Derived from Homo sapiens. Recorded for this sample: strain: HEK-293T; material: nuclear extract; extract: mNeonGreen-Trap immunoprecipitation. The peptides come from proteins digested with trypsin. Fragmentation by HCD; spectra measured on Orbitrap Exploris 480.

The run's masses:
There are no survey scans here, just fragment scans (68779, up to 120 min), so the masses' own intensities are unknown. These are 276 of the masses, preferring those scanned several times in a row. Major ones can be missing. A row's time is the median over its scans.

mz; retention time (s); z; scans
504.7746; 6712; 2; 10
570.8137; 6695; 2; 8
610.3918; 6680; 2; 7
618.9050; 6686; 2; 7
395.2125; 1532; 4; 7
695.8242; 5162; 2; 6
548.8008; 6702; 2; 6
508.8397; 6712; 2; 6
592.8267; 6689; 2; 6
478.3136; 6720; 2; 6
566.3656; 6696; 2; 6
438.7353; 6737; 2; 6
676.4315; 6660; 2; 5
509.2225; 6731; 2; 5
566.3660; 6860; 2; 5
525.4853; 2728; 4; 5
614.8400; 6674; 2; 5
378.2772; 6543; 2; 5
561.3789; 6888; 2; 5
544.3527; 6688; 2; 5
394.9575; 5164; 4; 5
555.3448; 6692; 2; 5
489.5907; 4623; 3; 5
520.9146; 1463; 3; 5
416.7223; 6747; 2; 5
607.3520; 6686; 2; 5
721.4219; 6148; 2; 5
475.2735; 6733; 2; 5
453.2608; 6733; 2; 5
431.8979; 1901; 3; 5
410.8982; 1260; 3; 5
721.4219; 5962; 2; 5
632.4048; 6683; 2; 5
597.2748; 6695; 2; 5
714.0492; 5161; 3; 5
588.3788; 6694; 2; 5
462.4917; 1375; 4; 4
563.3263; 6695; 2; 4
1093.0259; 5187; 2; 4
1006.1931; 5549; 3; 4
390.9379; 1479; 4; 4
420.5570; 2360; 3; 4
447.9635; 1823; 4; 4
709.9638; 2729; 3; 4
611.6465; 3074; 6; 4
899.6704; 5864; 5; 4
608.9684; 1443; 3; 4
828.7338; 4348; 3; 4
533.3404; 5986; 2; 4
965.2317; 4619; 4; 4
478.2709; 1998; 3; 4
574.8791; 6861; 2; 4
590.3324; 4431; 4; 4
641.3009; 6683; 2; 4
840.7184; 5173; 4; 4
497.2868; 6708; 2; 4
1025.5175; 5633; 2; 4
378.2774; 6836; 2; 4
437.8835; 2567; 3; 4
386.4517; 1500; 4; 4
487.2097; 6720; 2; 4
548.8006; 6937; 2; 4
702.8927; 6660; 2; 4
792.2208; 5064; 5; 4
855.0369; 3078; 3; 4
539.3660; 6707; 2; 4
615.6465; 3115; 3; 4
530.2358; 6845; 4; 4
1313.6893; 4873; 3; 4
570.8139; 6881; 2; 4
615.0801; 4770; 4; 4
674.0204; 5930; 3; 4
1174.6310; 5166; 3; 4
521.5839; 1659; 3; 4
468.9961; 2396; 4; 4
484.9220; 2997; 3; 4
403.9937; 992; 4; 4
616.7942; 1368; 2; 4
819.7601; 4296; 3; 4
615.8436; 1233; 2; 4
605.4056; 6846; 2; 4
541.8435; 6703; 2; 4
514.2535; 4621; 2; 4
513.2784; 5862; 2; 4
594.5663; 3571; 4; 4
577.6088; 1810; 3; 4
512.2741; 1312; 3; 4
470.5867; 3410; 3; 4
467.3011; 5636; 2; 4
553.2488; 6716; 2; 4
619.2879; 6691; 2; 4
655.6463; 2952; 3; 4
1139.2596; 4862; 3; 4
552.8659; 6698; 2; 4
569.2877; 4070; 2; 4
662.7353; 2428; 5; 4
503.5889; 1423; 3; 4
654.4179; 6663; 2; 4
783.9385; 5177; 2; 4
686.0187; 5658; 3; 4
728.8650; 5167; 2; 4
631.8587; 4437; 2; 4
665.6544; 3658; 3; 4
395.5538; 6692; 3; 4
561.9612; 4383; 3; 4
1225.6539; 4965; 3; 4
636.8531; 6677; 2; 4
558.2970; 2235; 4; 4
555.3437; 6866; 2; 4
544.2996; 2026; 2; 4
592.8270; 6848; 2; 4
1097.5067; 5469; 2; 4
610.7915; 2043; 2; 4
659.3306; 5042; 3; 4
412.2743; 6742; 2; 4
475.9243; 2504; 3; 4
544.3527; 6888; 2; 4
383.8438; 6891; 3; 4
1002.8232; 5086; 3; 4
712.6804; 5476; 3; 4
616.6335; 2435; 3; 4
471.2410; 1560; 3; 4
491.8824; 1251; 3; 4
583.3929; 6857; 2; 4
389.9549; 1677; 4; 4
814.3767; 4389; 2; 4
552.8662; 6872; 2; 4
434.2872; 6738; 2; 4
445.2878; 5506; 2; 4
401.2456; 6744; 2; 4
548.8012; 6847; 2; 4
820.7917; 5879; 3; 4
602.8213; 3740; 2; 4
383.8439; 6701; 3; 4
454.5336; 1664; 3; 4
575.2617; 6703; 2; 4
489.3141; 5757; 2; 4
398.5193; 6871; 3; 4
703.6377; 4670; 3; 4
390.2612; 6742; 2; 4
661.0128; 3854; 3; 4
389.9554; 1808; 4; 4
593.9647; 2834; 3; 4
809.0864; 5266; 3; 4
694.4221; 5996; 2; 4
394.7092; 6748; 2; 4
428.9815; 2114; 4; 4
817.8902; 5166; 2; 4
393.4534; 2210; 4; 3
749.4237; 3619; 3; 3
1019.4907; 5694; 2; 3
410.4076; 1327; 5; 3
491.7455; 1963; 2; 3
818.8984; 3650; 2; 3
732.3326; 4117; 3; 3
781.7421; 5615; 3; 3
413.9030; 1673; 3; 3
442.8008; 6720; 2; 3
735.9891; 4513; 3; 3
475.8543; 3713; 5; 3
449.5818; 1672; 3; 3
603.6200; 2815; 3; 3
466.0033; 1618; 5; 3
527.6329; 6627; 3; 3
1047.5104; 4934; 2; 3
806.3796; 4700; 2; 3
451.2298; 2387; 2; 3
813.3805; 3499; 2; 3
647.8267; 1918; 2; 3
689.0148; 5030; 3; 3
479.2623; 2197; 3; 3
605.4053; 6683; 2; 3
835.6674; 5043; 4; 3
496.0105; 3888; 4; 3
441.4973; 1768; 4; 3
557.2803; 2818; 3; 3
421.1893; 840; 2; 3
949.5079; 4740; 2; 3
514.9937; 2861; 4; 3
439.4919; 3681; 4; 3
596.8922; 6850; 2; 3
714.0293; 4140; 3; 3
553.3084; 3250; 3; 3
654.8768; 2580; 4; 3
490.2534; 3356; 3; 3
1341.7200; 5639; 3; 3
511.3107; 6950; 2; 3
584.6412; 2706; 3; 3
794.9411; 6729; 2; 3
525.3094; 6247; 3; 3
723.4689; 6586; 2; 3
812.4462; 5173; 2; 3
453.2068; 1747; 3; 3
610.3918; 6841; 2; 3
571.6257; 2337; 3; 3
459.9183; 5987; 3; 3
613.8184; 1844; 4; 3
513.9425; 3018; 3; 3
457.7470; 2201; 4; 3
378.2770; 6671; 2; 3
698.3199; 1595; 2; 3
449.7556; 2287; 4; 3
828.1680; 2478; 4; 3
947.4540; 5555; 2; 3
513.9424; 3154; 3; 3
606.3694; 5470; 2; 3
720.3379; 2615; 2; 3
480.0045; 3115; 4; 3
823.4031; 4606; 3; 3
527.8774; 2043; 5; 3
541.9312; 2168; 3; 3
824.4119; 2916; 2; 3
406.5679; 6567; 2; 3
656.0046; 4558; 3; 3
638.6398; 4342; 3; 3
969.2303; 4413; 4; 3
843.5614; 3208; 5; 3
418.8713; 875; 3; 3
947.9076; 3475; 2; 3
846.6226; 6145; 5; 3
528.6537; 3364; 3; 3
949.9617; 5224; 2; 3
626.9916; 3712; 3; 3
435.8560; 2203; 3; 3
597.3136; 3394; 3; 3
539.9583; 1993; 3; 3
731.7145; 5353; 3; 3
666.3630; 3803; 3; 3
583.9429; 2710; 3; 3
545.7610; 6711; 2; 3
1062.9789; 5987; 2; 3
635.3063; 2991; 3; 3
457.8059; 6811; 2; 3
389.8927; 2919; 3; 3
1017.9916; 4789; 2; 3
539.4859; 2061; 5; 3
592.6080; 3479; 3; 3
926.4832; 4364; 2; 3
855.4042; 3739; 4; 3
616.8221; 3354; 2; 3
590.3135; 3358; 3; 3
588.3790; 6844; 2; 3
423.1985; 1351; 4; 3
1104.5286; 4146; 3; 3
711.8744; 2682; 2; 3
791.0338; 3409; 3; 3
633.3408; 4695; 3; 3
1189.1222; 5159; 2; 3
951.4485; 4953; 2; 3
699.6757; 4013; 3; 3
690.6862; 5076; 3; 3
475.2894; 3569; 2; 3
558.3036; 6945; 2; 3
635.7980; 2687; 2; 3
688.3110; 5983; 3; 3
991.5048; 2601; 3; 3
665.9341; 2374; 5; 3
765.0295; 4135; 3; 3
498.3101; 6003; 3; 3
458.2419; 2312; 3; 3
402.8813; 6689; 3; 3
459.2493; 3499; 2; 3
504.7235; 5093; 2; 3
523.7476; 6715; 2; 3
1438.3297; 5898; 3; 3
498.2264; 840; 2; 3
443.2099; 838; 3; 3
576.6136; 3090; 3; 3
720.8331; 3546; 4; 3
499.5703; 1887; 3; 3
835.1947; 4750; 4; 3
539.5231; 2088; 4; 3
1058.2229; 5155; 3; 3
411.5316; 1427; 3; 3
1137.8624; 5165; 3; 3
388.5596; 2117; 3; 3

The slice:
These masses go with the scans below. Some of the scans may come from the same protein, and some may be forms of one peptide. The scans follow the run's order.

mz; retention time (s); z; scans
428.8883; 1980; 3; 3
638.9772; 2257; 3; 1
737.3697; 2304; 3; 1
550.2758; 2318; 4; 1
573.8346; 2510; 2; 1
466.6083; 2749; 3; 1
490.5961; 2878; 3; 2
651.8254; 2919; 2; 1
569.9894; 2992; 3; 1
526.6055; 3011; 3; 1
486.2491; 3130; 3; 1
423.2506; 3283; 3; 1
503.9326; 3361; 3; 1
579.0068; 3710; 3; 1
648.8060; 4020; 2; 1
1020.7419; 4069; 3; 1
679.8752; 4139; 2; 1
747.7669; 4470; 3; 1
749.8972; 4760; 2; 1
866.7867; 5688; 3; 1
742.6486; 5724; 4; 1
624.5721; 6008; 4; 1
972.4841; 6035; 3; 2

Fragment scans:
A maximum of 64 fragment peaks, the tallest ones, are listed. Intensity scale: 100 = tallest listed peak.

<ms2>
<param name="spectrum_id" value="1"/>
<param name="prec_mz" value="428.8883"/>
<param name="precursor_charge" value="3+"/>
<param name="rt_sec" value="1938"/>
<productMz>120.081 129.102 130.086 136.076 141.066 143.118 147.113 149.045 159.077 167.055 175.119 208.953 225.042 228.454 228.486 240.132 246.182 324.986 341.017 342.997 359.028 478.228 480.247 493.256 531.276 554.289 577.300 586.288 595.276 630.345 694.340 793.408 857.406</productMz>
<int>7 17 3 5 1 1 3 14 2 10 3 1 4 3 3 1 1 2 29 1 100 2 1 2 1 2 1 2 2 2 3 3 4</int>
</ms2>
Fragment ions: 129.102 y1-H2O, 130.086 y1-NH3, 136.076 Y immonium, 143.118 a2, 147.113 y1, 246.182 y2, 480.247 y4, 493.256 y8++, 531.276 y5-CH4SO, 554.289 y10-CH4SO++, 586.288 y10++, 595.276 y5, 630.345 y6-CH4SO, 694.340 y6, 793.408 y7-CH4SO, 857.406 y7
Putative peptide: IGEKYVDM(+15.99)SVK (prob. 90%)

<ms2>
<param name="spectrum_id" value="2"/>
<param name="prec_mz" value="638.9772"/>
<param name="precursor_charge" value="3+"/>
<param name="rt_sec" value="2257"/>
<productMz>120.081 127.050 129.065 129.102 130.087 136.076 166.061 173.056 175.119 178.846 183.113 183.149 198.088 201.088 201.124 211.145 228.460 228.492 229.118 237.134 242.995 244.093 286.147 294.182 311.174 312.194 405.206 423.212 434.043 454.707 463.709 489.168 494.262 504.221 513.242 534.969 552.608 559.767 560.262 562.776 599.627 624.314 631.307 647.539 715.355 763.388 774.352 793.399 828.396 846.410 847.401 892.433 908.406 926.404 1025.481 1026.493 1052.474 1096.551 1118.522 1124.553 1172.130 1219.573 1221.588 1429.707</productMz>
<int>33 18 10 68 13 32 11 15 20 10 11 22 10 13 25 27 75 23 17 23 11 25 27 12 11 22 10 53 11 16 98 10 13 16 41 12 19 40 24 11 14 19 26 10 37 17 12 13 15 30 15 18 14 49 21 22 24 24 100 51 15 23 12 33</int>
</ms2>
Fragment ions: 129.102 y1-H2O, 130.087 y1-NH3, 201.124 a2, 229.118 b2, 244.093 internal DGA, 294.182 internal PLT-H2O, 312.194 internal PLT, 559.767 y9++, 715.355 y12++, 763.388 y6, 892.433 y7, 1118.522 y9, 1219.573 y10, 1429.707 y12
Putative peptide: IDGAEPLTPEETEEKEK (prob. 90%)

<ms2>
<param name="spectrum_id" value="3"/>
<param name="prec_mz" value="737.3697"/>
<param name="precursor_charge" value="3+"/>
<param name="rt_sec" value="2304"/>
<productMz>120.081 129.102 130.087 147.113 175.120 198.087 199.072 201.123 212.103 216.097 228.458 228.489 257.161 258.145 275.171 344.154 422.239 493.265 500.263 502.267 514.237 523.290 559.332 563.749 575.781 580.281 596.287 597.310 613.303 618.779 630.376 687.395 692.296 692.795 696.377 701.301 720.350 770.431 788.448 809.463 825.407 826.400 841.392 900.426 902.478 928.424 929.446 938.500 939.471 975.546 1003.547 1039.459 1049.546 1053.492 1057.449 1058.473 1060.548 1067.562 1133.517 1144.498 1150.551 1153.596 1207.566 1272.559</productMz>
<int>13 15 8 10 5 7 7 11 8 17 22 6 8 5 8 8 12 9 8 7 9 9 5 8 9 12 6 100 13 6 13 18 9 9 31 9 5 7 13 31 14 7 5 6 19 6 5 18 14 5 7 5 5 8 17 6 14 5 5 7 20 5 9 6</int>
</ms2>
Fragment ions: 129.102 y1-H2O, 130.087 y1-NH3, 147.113 y1, 258.145 y2-H2O, 493.265 y8-H2O++, 500.263 y4-H2O, 502.267 y8++, 575.781 b9++, 1003.547 y8, 1060.548 y9, 1133.517 b9-NH3, 1150.551 b9, 1207.566 b10
Putative peptide: (-17.03)-QIEEQHHHKGRLSEEIEK (prob. 60%)

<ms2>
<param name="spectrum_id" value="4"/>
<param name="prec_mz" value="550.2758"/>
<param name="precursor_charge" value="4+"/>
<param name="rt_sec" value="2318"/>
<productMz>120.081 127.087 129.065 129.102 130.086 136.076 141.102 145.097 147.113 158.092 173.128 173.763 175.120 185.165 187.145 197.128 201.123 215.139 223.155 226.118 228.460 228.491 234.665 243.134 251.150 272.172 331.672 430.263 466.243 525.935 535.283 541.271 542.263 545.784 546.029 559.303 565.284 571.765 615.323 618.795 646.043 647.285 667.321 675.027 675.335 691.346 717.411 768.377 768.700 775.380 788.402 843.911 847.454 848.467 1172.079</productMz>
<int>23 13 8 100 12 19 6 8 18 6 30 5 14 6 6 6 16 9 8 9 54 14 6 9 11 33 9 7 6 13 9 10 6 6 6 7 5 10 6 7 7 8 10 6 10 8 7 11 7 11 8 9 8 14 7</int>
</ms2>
Fragment ions: no assignments
Putative peptide: no confident match

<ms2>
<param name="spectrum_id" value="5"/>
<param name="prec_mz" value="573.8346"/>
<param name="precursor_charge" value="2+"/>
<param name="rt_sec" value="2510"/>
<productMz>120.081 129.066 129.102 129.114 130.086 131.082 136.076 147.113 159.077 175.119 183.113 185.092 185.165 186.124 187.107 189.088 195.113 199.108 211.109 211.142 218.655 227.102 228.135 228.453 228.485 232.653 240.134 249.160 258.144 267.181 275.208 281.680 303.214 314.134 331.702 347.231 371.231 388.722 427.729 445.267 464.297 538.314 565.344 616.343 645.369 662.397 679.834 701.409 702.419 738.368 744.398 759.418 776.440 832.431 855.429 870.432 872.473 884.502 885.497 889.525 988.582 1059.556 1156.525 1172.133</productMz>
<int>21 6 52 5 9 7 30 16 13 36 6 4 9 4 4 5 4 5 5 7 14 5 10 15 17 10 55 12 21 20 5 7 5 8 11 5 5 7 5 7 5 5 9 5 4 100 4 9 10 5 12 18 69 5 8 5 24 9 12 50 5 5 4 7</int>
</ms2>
Fragment ions: 129.114 R immonium, 131.082 a2, 136.076 Y immonium, 159.077 b2, 175.119 y1, 187.107 internal SV, 228.135 internal LN, 240.134 b3-H2O, 258.144 b3, 303.214 y2, 331.702 y5++, 371.231 b4, 388.722 y6++, 445.267 y7++, 538.314 y9++, 565.344 y4, 645.369 y5-NH3, 662.397 y5, 759.418 y6-NH3, 776.440 y6, 889.525 y7, 988.582 y8
Putative peptide: ASVLNPYVKR (prob. 99%)

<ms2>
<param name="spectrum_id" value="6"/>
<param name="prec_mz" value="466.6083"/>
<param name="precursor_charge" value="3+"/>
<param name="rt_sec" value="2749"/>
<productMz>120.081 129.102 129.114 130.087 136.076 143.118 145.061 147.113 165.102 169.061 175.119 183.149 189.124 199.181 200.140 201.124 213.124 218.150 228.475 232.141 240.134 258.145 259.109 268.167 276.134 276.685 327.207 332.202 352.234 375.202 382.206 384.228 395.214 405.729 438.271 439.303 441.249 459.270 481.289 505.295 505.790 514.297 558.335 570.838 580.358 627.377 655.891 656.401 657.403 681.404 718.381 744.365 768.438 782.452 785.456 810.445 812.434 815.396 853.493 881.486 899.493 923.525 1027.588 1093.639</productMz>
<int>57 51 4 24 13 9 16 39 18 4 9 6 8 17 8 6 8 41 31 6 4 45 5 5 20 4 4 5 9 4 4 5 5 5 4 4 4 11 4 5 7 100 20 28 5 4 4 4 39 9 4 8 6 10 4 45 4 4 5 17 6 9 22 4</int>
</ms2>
Fragment ions: 129.102 y1-H2O, 129.114 R immonium, 130.087 y1-NH3, 145.061 b2, 147.113 y1, 200.140 y2-H2O, 201.124 y2-NH3, 218.150 y2, 240.134 b3-H2O, 258.145 b3, 481.289 internal PIRN, 505.295 y9-H2O++, 505.790 y9-NH3++, 514.297 y9++, 570.838 y10++, 580.358 internal PIRNV, 627.377 y11++, 655.891 y12++, 681.404 internal PIRNVT, 1027.588 y9
Putative peptide: SGLIPIRNVTEAK (prob. 99%)

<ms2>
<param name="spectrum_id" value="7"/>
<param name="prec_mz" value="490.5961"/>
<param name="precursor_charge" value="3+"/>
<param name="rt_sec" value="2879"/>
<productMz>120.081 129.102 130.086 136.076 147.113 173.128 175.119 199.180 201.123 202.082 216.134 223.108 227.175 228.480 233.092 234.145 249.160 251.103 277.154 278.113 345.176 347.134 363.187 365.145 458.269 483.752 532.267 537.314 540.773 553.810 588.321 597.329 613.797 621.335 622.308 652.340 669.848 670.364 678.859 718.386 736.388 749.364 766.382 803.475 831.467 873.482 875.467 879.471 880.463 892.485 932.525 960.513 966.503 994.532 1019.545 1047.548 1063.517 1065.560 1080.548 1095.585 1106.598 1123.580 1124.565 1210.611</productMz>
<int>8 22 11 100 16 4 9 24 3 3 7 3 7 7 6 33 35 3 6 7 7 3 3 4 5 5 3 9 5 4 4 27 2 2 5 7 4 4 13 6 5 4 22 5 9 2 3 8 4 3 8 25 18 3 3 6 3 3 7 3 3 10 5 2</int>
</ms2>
Fragment ions: 120.081 F immonium, 136.076 Y immonium, 173.128 internal SL-CO, 175.119 y1, 199.180 a2, 201.123 internal SL, 202.082 internal NS, 227.175 b2, 249.160 internal LY-CO, 277.154 internal LY, 278.113 internal YN, 347.134 internal YNS-H2O, 365.145 internal YNS, 483.752 y8++, 532.267 y9-NH3++, 537.314 y4, 540.773 y9++, 613.797 y10-NH3++, 622.308 y10++, 652.340 y5, 669.848 y11-H2O++, 678.859 y11++, 749.364 y6-NH3, 766.382 y6, 879.471 y7, 966.503 y8, 1063.517 y9-NH3, 1080.548 y9
Putative peptide: ILYNSLNDSFKR (prob. 99%)

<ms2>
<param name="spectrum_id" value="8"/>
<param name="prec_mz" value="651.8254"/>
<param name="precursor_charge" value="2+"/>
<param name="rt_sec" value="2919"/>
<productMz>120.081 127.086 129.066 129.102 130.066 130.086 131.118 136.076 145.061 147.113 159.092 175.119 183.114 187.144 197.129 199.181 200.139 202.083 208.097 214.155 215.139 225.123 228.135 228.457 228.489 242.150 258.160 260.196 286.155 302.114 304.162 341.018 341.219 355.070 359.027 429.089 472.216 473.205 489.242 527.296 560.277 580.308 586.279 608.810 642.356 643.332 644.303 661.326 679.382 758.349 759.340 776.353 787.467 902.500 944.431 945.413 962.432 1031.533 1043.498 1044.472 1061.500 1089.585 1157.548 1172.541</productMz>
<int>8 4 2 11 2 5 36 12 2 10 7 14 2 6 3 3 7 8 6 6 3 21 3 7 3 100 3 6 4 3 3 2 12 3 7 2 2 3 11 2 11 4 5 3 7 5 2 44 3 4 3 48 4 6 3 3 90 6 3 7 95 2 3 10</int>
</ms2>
Fragment ions: 129.066 internal AG, 159.092 W immonium, 175.119 y1, 200.139 internal QV-CO, 214.155 a2, 225.123 b2-NH3, 228.135 internal QV, 242.150 b2, 258.160 internal VW-CO, 286.155 internal VW, 302.114 internal WD, 304.162 y2, 341.219 b3, 472.216 y4-NH3, 473.205 y8-NH3++, 489.242 y4, 527.296 b4, 560.277 y5, 586.279 y10-H2O++, 644.303 y6-NH3, 661.326 y6, 758.349 y7-H2O, 776.353 y7, 944.431 y8-H2O, 945.413 y8-NH3, 962.432 y8, 1043.498 y9-H2O, 1044.472 y9-NH3, 1061.500 y9, 1172.541 y10-NH3
Putative peptide: LQVWDTAGQER (prob. 99%)

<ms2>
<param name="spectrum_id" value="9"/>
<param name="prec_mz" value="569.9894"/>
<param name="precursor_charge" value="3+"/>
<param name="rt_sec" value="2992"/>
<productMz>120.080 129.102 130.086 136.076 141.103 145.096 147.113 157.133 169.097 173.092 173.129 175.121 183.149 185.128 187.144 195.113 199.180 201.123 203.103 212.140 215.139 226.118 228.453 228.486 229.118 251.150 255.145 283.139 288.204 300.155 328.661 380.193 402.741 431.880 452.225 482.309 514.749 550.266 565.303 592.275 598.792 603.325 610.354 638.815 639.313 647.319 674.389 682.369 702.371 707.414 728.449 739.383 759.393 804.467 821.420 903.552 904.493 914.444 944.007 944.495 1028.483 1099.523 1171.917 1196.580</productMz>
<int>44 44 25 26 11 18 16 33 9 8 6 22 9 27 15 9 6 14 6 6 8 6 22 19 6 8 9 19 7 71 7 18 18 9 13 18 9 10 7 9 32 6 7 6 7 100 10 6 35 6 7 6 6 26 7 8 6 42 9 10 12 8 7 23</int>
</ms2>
Fragment ions: 175.121 y1, 203.103 b2, 255.145 y2-NH3, 402.741 y7++, 482.309 y4, 674.389 y12++, 707.414 y6, 804.467 y7, 903.552 y8, 904.493 b9
Putative peptide: TTTGPPHLVPPQPLPR (prob. 90%)
Probably co-isolated: IADLPPANPDHIGGYR, charge 3, m/z 569.29; its peaks: 185.128 b2, 300.155 b3, 452.225 y4, 702.371 y6, 914.444 y8, 1099.523 y10, 1196.580 y11

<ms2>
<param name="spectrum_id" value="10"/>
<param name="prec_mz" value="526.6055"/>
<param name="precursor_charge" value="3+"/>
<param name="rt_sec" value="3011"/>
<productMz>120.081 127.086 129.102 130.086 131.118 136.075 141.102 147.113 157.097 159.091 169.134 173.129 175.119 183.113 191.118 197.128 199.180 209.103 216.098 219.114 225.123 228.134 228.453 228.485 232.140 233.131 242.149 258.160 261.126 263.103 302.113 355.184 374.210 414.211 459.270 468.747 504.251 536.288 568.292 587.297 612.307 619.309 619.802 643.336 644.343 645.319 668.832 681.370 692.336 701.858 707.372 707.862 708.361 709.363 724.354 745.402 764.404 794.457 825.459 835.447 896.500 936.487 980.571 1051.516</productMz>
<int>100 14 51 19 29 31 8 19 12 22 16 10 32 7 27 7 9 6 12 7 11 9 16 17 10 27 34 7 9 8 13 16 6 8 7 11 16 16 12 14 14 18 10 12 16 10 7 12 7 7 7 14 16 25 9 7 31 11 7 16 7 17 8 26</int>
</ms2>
Compared with scan 8, the neutral mass is about 275.16 Da heavier. Recurring here: scan 8's b2. Moved by the same mass: that scan's y4 to 764.404 (y6 here), y5 to 835.447 (y7 here), y6 to 936.487 (y8 here), y7 to 1051.516 (y9 here).
Fragment ions: 120.081 F immonium, 129.102 y1-H2O, 130.086 y1-NH3, 147.113 y1, 159.091 W immonium, 225.123 b2-NH3, 242.149 b2, 414.211 internal QVW, 468.747 y8++, 668.832 y11++, 724.354 y12-NH3++, 764.404 y6, 835.447 y7, 936.487 y8, 1051.516 y9
Putative peptide: LQVWDTAGQERFK (prob. 99%)

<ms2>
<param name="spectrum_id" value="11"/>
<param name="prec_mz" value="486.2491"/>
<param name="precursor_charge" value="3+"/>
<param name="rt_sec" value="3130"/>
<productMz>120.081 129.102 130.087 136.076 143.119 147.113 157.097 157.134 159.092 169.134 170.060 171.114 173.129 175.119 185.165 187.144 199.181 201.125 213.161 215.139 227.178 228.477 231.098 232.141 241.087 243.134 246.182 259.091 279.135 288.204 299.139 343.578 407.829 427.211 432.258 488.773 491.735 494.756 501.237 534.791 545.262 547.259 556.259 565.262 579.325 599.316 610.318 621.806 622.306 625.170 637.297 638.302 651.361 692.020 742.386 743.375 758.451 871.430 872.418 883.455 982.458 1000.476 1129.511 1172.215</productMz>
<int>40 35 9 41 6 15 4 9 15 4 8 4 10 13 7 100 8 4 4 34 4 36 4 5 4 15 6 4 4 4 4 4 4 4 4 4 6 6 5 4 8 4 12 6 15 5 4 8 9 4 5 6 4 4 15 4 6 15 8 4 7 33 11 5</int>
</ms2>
Fragment ions: 120.081 F immonium, 129.102 y1-H2O, 130.087 y1-NH3, 136.076 Y immonium, 147.113 y1, 187.144 a2, 215.139 b2, 231.098 internal EE-CO, 243.134 internal LE, 259.091 internal EE, 427.211 y6-H2O++, 432.258 y3, 491.735 y7-H2O++, 556.259 y8-H2O++, 565.262 y8++, 579.325 y4, 621.806 y9++, 622.306 y9++ iso1, 742.386 y5, 871.430 y6, 982.458 y7-H2O, 1000.476 y7, 1129.511 y8
Putative peptide: TLLEEEYFREK (prob. 99%)

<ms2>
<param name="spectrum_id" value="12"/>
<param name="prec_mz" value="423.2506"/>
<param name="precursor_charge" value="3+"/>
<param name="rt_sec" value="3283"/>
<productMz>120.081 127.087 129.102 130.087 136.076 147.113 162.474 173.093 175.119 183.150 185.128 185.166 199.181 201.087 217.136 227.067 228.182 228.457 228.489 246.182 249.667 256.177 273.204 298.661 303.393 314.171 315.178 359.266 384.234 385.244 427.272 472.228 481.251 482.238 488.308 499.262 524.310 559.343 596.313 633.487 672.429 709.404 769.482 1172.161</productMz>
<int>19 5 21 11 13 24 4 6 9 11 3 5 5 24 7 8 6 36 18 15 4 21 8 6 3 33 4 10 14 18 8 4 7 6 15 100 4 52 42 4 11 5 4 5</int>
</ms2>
Fragment ions: 120.081 b2-NH3++, 129.102 y1-H2O, 130.087 y1-NH3, 147.113 y1, 173.093 internal AE-CO, 185.128 internal LA, 201.087 internal AE, 228.182 a2, 246.182 y2, 256.177 b2, 298.661 b5++, 314.171 internal LAE, 359.266 y3, 384.234 b3, 385.244 y7++, 481.251 b4-H2O, 482.238 b4-NH3, 488.308 y4, 499.262 b4, 524.310 internal PLAEL, 559.343 y5, 596.313 b5, 672.429 y6, 709.404 b6, 769.482 y7
Putative peptide: RVQDPLAELVK (prob. 99%)

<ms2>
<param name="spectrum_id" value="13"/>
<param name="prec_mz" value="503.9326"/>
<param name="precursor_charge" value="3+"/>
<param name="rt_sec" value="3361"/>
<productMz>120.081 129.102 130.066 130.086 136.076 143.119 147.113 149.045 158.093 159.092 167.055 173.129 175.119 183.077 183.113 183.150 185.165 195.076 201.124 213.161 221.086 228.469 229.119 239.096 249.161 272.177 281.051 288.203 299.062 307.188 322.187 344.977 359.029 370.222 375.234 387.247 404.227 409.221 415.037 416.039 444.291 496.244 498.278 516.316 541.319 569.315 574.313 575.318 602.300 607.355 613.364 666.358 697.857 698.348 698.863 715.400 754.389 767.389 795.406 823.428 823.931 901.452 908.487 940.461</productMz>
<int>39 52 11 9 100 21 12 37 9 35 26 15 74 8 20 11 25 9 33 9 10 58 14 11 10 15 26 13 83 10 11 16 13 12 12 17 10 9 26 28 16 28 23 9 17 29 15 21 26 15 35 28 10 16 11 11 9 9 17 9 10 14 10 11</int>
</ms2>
Fragment ions: 120.081 F immonium, 158.093 y1-NH3, 175.119 y1, 409.221 y3, 496.244 y4, 574.313 a5, 602.300 b5, 666.358 y6, 715.400 b6, 795.406 y7, 901.452 b8, 908.487 y8
Putative peptide: MRQSVLEGLSFSR (prob. 99%)

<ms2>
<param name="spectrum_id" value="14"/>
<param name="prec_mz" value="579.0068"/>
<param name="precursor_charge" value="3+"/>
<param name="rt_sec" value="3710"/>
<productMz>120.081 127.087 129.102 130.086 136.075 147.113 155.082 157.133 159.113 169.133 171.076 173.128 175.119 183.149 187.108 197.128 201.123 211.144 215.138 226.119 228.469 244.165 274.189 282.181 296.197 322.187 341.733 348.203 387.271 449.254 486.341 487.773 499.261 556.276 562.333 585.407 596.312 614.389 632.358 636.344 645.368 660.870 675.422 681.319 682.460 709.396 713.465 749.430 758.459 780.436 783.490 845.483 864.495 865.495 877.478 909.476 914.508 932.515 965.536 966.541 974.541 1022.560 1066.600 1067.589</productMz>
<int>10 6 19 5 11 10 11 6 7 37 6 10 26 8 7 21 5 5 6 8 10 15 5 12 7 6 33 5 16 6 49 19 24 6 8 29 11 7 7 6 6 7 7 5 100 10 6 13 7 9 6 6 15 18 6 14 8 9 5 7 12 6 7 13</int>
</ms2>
Relative to scan 12, this peptide measures about 467.27 Da heavier. Shared peaks include scan 12's b4, b5, b6 and y1.
Fragment ions: 120.081 b2-NH3++, 129.102 y1-H2O, 130.086 y1-NH3, 147.113 y1, 187.108 y3++, 244.165 y2, 499.261 b4, 596.312 b5, 614.389 y5, 709.396 b6, 780.436 b7, 909.476 b8, 1022.560 b9
Putative peptide: RVQDPLAELVKIEPK (prob. 99%)
Probably co-isolated: LPLHTLTSSTPVVLVR, charge 3, m/z 578.35; its peaks: 175.119 y1, 211.144 b2, 274.189 y2, 387.271 y3, 486.341 y4, 562.333 b5, 585.407 y5, 675.422 b6, 682.460 y6

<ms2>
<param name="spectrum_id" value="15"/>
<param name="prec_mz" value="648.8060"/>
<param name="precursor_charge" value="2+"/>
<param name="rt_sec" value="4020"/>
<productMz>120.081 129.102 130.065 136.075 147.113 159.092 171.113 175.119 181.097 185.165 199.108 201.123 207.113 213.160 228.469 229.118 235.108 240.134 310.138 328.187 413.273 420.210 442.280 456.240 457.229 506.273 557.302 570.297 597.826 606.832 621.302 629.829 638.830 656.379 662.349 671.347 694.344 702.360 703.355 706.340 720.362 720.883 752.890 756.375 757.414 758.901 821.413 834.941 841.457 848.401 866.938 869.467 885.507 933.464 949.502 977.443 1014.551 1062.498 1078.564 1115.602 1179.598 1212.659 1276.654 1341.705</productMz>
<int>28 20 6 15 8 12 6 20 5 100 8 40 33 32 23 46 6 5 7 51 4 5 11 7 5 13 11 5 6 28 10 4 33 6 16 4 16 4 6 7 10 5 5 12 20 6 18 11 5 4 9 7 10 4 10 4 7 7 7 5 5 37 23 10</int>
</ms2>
Fragment ions: 120.081 F immonium, 129.102 y1-H2O, 147.113 y1, 159.092 W immonium, 207.113 a2, 235.108 b2, 706.340 y5, 933.464 y7, 1062.498 y8
Putative peptide: SFENIQNWMK (prob. 90%)

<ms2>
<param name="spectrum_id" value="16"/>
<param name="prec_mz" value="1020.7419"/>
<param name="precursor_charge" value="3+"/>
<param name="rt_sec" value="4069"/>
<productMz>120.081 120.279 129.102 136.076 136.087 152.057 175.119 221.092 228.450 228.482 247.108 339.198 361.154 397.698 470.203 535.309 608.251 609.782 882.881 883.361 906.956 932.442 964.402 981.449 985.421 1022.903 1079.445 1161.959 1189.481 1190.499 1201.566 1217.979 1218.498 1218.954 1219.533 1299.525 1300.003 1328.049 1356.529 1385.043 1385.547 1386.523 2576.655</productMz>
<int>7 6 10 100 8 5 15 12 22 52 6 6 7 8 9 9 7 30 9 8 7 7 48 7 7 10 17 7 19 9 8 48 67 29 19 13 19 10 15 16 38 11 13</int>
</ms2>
Fragment ions: 120.081 F immonium, 136.076 Y immonium, 175.119 y1, 221.092 internal YG, 397.698 y7++, 535.309 y4, 608.251 b7-H2O, 609.782 y11++, 882.881 y16++, 964.402 y17++, 981.449 y9-NH3, 1079.445 y19++, 1189.481 y21++, 1217.979 y22++, 1299.525 y23++, 1328.049 y24++, 1356.529 y25++, 1385.043 y26++, 1385.547 y26++ iso1
Putative peptide: GAYGGGYGGYDDYN(-17.03)GYNDGYGFGSDRFGR (prob. 20%) / GAYGGGYGGYDDYNGYN(-17.03)DGYGFGSDRFGR (prob. 20%)

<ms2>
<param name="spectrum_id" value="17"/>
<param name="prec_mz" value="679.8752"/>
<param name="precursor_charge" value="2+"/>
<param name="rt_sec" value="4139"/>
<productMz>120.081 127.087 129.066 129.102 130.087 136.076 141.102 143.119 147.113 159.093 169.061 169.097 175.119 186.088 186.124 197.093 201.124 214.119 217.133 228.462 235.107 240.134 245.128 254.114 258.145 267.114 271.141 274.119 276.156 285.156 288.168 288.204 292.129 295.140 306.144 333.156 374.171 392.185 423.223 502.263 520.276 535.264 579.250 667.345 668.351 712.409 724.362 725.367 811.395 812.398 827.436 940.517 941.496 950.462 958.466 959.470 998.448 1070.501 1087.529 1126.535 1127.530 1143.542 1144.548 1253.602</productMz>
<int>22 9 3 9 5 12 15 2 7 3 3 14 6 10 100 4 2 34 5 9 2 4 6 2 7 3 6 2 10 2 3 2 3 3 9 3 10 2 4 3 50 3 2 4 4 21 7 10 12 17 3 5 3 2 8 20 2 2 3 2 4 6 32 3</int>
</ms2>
Fragment ions: no assignments
Putative peptide: none found
Seems to contain ions of: NVGQFSGFPFEK, charge 2, m/z 678.83; its peaks: 147.113 y1, 214.119 b2, 271.141 b3, 276.156 y2, 423.223 y3, 520.276 y4, 667.345 y5, 724.362 y6, 811.395 y7, 958.466 y8, 1143.542 y10

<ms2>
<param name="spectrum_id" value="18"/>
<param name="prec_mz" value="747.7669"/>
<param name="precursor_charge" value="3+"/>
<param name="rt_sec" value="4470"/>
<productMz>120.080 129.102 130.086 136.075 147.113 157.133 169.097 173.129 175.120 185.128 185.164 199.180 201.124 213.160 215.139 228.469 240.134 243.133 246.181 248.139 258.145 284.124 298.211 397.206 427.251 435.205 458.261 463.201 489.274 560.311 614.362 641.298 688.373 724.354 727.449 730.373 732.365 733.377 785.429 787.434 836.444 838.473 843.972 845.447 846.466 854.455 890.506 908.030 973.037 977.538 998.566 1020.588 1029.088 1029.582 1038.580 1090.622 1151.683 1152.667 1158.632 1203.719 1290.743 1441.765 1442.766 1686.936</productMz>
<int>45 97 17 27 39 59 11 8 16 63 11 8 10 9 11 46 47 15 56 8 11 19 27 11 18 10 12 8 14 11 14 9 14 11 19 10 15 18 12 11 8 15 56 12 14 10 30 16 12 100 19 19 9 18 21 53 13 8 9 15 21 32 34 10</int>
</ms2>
Fragment ions: 129.102 y1-H2O, 130.086 y1-NH3, 136.075 Y immonium, 147.113 y1, 157.133 a2, 173.129 internal LS-CO, 185.128 b2, 201.124 internal LS, 215.139 internal LE-CO, 240.134 internal EK-H2O, 243.133 internal LE, 246.181 y2, 258.145 internal EK, 284.124 internal PGE, 298.211 b3, 397.206 internal PGEL, 427.251 b4, 458.261 y4, 489.274 y8++, 614.362 y5, 727.449 y6, 838.473 b8, 843.972 y15++, 890.506 y7, 908.030 y16++, 977.538 y8, 998.566 b18++, 1029.088 y18++, 1029.582 y18++ iso1, 1038.580 b10, 1090.622 y9, 1151.683 b11, 1203.719 y10, 1290.743 y11, 1686.936 y15
Putative peptide: ALLEKPGELSLLSYIRPDVK (prob. 99%)

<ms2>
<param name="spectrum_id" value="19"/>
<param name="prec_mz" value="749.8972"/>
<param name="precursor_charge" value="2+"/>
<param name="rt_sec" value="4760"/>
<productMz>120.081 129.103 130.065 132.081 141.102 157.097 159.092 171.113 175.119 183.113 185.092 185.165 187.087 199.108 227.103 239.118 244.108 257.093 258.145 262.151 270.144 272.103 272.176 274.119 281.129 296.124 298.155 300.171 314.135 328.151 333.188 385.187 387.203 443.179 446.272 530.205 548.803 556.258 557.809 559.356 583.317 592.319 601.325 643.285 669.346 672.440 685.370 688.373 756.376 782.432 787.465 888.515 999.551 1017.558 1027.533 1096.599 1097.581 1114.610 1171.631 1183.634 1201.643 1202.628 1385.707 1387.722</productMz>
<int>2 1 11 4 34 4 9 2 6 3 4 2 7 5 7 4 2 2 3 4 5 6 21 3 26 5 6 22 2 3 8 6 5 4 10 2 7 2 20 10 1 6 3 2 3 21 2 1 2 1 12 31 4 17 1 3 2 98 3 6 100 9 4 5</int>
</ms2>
Fragment ions: no assignments
Putative peptide: unidentified

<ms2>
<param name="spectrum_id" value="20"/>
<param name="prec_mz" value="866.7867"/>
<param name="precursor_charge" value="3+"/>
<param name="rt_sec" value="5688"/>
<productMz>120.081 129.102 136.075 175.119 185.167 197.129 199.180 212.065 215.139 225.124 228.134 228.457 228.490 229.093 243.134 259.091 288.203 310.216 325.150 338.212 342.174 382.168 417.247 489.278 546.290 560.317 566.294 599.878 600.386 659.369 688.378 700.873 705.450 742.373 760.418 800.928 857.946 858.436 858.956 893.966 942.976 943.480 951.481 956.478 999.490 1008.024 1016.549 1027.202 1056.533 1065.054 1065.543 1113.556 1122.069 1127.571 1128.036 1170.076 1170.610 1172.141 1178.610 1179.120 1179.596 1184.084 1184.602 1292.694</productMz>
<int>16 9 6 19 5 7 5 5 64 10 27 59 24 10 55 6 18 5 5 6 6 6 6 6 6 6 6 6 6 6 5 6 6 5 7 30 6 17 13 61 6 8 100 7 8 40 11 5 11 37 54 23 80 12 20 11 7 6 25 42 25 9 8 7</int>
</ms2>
Fragment ions: 175.119 y1, 215.139 a2, 225.124 b2-H2O, 228.134 internal IN, 229.093 internal NN, 243.134 b2, 259.091 internal EE, 288.203 y2, 338.212 b3-H2O, 342.174 internal INN, 417.247 y3, 546.290 y4, 566.294 b5-H2O, 659.369 y5, 700.873 y11++, 742.373 b13++, 760.418 y6, 800.928 y13++, 858.436 y14++, 893.966 y15++, 942.976 y16-NH3++, 943.480 y16-NH3++ iso1, 951.481 y16++, 1008.024 y17++, 1016.549 y8, 1056.533 y18-NH3++, 1065.054 y18++, 1113.556 y19-NH3++, 1122.069 y19++, 1170.076 y20-NH3++, 1178.610 y20++, 1179.120 y20++ iso1
Putative peptide: ELINNLDADSLREVQQTLEELR (prob. 99%)

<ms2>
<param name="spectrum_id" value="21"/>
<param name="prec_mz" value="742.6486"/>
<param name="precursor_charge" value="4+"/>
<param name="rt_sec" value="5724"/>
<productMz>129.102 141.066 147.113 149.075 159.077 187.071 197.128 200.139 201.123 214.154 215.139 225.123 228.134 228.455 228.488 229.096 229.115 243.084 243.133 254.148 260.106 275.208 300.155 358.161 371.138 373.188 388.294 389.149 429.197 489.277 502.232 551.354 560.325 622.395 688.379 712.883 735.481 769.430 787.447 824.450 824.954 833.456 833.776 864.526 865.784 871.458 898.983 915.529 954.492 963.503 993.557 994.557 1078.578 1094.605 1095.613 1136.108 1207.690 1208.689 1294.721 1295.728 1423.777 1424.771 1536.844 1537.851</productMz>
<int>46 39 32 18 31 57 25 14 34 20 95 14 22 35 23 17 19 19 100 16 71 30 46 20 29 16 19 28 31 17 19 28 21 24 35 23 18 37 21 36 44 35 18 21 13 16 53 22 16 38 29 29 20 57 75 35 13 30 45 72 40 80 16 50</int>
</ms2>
Compared with scan 20, this peptide measures about 369.23 Da heavier. The peaks in common include scan 20's b2. Shifted by that mass, divided by the ion's charge: scan 20's y4 to 915.529 (y8 here), y15++ to 1078.578 (y19++ here), y16++ to 1136.108 (y20++ here).
Fragment ions: 129.102 y1-H2O, 147.113 y1, 200.139 y2-H2O, 201.123 y2-NH3, 215.139 a2, 225.123 b2-H2O, 243.133 b2, 833.456 y22+++, 871.458 y23+++, 915.529 y8, 1078.578 y19++, 1136.108 y20++
Putative peptide: ELINNLDADSLREVQQTLEELRAVAK (prob. 90%)
Probably co-isolated: ADLEMQIESLTEELAYLKK, charge 3, m/z 742.05; its peaks: 187.071 b2, 275.208 y2, 300.155 b3, 388.294 y3, 429.197 b4, 551.354 y4, 622.395 y5, 993.557 y8, 1094.605 y9, 1207.690 y10, 1294.721 y11, 1536.844 y13

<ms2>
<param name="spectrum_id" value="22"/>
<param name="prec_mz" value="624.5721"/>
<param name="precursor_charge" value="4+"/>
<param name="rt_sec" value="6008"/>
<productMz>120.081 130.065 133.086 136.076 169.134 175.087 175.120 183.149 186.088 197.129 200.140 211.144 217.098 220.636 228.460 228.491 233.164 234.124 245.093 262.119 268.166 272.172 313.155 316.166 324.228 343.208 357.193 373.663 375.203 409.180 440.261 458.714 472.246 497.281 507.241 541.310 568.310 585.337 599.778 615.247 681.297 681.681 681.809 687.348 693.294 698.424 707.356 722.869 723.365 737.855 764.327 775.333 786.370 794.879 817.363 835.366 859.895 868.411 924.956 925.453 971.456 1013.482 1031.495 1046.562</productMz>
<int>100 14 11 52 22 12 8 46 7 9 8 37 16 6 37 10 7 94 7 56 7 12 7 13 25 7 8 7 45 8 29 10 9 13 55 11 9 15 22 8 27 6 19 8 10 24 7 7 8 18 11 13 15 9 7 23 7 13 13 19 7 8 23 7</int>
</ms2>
Fragment ions: 175.120 y1, 220.636 y4++, 272.172 y2, 343.208 y3, 440.261 y4, 497.281 y5, 687.348 y15++
Putative peptide: AADRLPNLSSPSAEGPPGPPSGPAPR (prob. 60%)

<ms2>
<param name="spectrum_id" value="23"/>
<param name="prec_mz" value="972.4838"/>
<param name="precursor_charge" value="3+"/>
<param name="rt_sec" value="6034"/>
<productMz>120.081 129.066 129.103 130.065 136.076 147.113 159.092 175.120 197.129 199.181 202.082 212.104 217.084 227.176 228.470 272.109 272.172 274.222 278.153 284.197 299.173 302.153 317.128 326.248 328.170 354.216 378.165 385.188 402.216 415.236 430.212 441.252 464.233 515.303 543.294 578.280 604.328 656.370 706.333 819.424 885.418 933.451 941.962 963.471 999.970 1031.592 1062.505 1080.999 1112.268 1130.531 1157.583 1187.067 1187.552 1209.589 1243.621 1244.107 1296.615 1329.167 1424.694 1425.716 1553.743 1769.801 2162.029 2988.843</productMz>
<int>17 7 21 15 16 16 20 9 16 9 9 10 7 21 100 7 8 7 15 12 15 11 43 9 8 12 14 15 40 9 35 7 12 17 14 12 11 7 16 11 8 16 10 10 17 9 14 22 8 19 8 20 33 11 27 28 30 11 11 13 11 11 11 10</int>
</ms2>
Compared with scan 15, the neutral mass is about 1618.83 Da heavier. Shared peaks include that scan's y1, y5, y7 and y8.
Fragment ions: 120.081 F immonium, 129.066 b2, 129.103 y1-H2O, 136.076 Y immonium, 147.113 y1, 159.092 W immonium, 199.181 internal II-CO, 217.084 internal TD, 227.176 internal II, 278.153 y2, 284.197 internal GII, 302.153 internal MGI, 317.128 b4, 378.165 internal VYD, 402.216 a5, 415.236 internal MGII, 430.212 b5, 464.233 y3, 515.303 a6, 543.294 b6, 578.280 y4, 656.370 b7, 706.333 y5, 819.424 y6, 885.418 y14++, 933.451 y7, 941.962 y15++, 1062.505 y8, 1080.999 y17++, 1130.531 y18++, 1187.067 y19++, 1209.589 y9, 1243.621 y20++, 1296.615 y10, 1424.694 y11, 1553.743 y12, 1769.801 y14
Putative peptide: GAMGIILVYDITDEKSFENIQNWMK (prob. 99%)

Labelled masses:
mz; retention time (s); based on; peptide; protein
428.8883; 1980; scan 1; IGEKYVDM(+15.99)SVK; ATP5PO
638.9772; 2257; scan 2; IDGAEPLTPEETEEKEK; SMARCA1
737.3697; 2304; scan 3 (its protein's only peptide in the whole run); (-17.03)-QIEEQHHHKGRLSEEIEK (uncertain); PPFIA4, if the peptide is right (rests on one peptide)
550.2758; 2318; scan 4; unassigned; -
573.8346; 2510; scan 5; ASVLNPYVKR; ATP5PO
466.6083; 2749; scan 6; SGLIPIRNVTEAK; SRBD1
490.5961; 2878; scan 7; ILYNSLNDSFKR; SRBD1
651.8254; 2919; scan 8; LQVWDTAGQER; RAB13
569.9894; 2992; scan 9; TTTGPPHLVPPQPLPR; TTF2
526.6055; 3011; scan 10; LQVWDTAGQERFK; RAB13
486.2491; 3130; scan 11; TLLEEEYFREK; MSH6
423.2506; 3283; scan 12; RVQDPLAELVK; SRBD1
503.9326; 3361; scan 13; MRQSVLEGLSFSR; FAM120A
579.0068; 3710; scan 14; RVQDPLAELVKIEPK; SRBD1
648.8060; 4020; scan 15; SFENIQNWMK; RAB13
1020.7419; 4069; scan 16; GAYGGGYGGYDDYN(-17.03)GYNDGYGFGSDRFGR (only a guess); HNRNPH1, if the peptide is right
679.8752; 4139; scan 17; unassigned; -
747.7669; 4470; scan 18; ALLEKPGELSLLSYIRPDVK; SRBD1
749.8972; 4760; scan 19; unassigned; -
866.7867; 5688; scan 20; ELINNLDADSLREVQQTLEELR; SRBD1
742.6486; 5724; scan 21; ELINNLDADSLREVQQTLEELRAVAK; SRBD1
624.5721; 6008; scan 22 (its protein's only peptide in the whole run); AADRLPNLSSPSAEGPPGPPSGPAPR (uncertain); TOM1, if the peptide is right (rests on one peptide)
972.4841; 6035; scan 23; GAMGIILVYDITDEKSFENIQNWMK; RAB13

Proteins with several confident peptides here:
- Scans 1 and 5: 2 peptides of ATP synthase peripheral stalk subunit OSCP, mitochondrial (ATP5PO, P48047). These scans cover residues 76-85 and 189-199 of its 213 residues.
- Scans 6, 7, 12, 14, 18, 20 and 21: 7 peptides of S1 RNA-binding domain-containing protein 1 (SRBD1, Q8N5C6). These scans cover residues 251-276, 338-357, 484-495, 661-675 and 943-955 of its 995 residues.
- Scans 8, 10, 15 and 23: 4 peptides of Ras-related protein Rab-13 (RAB13, P51153). These scans cover residues 59-71 and 80-104 of its 203 residues.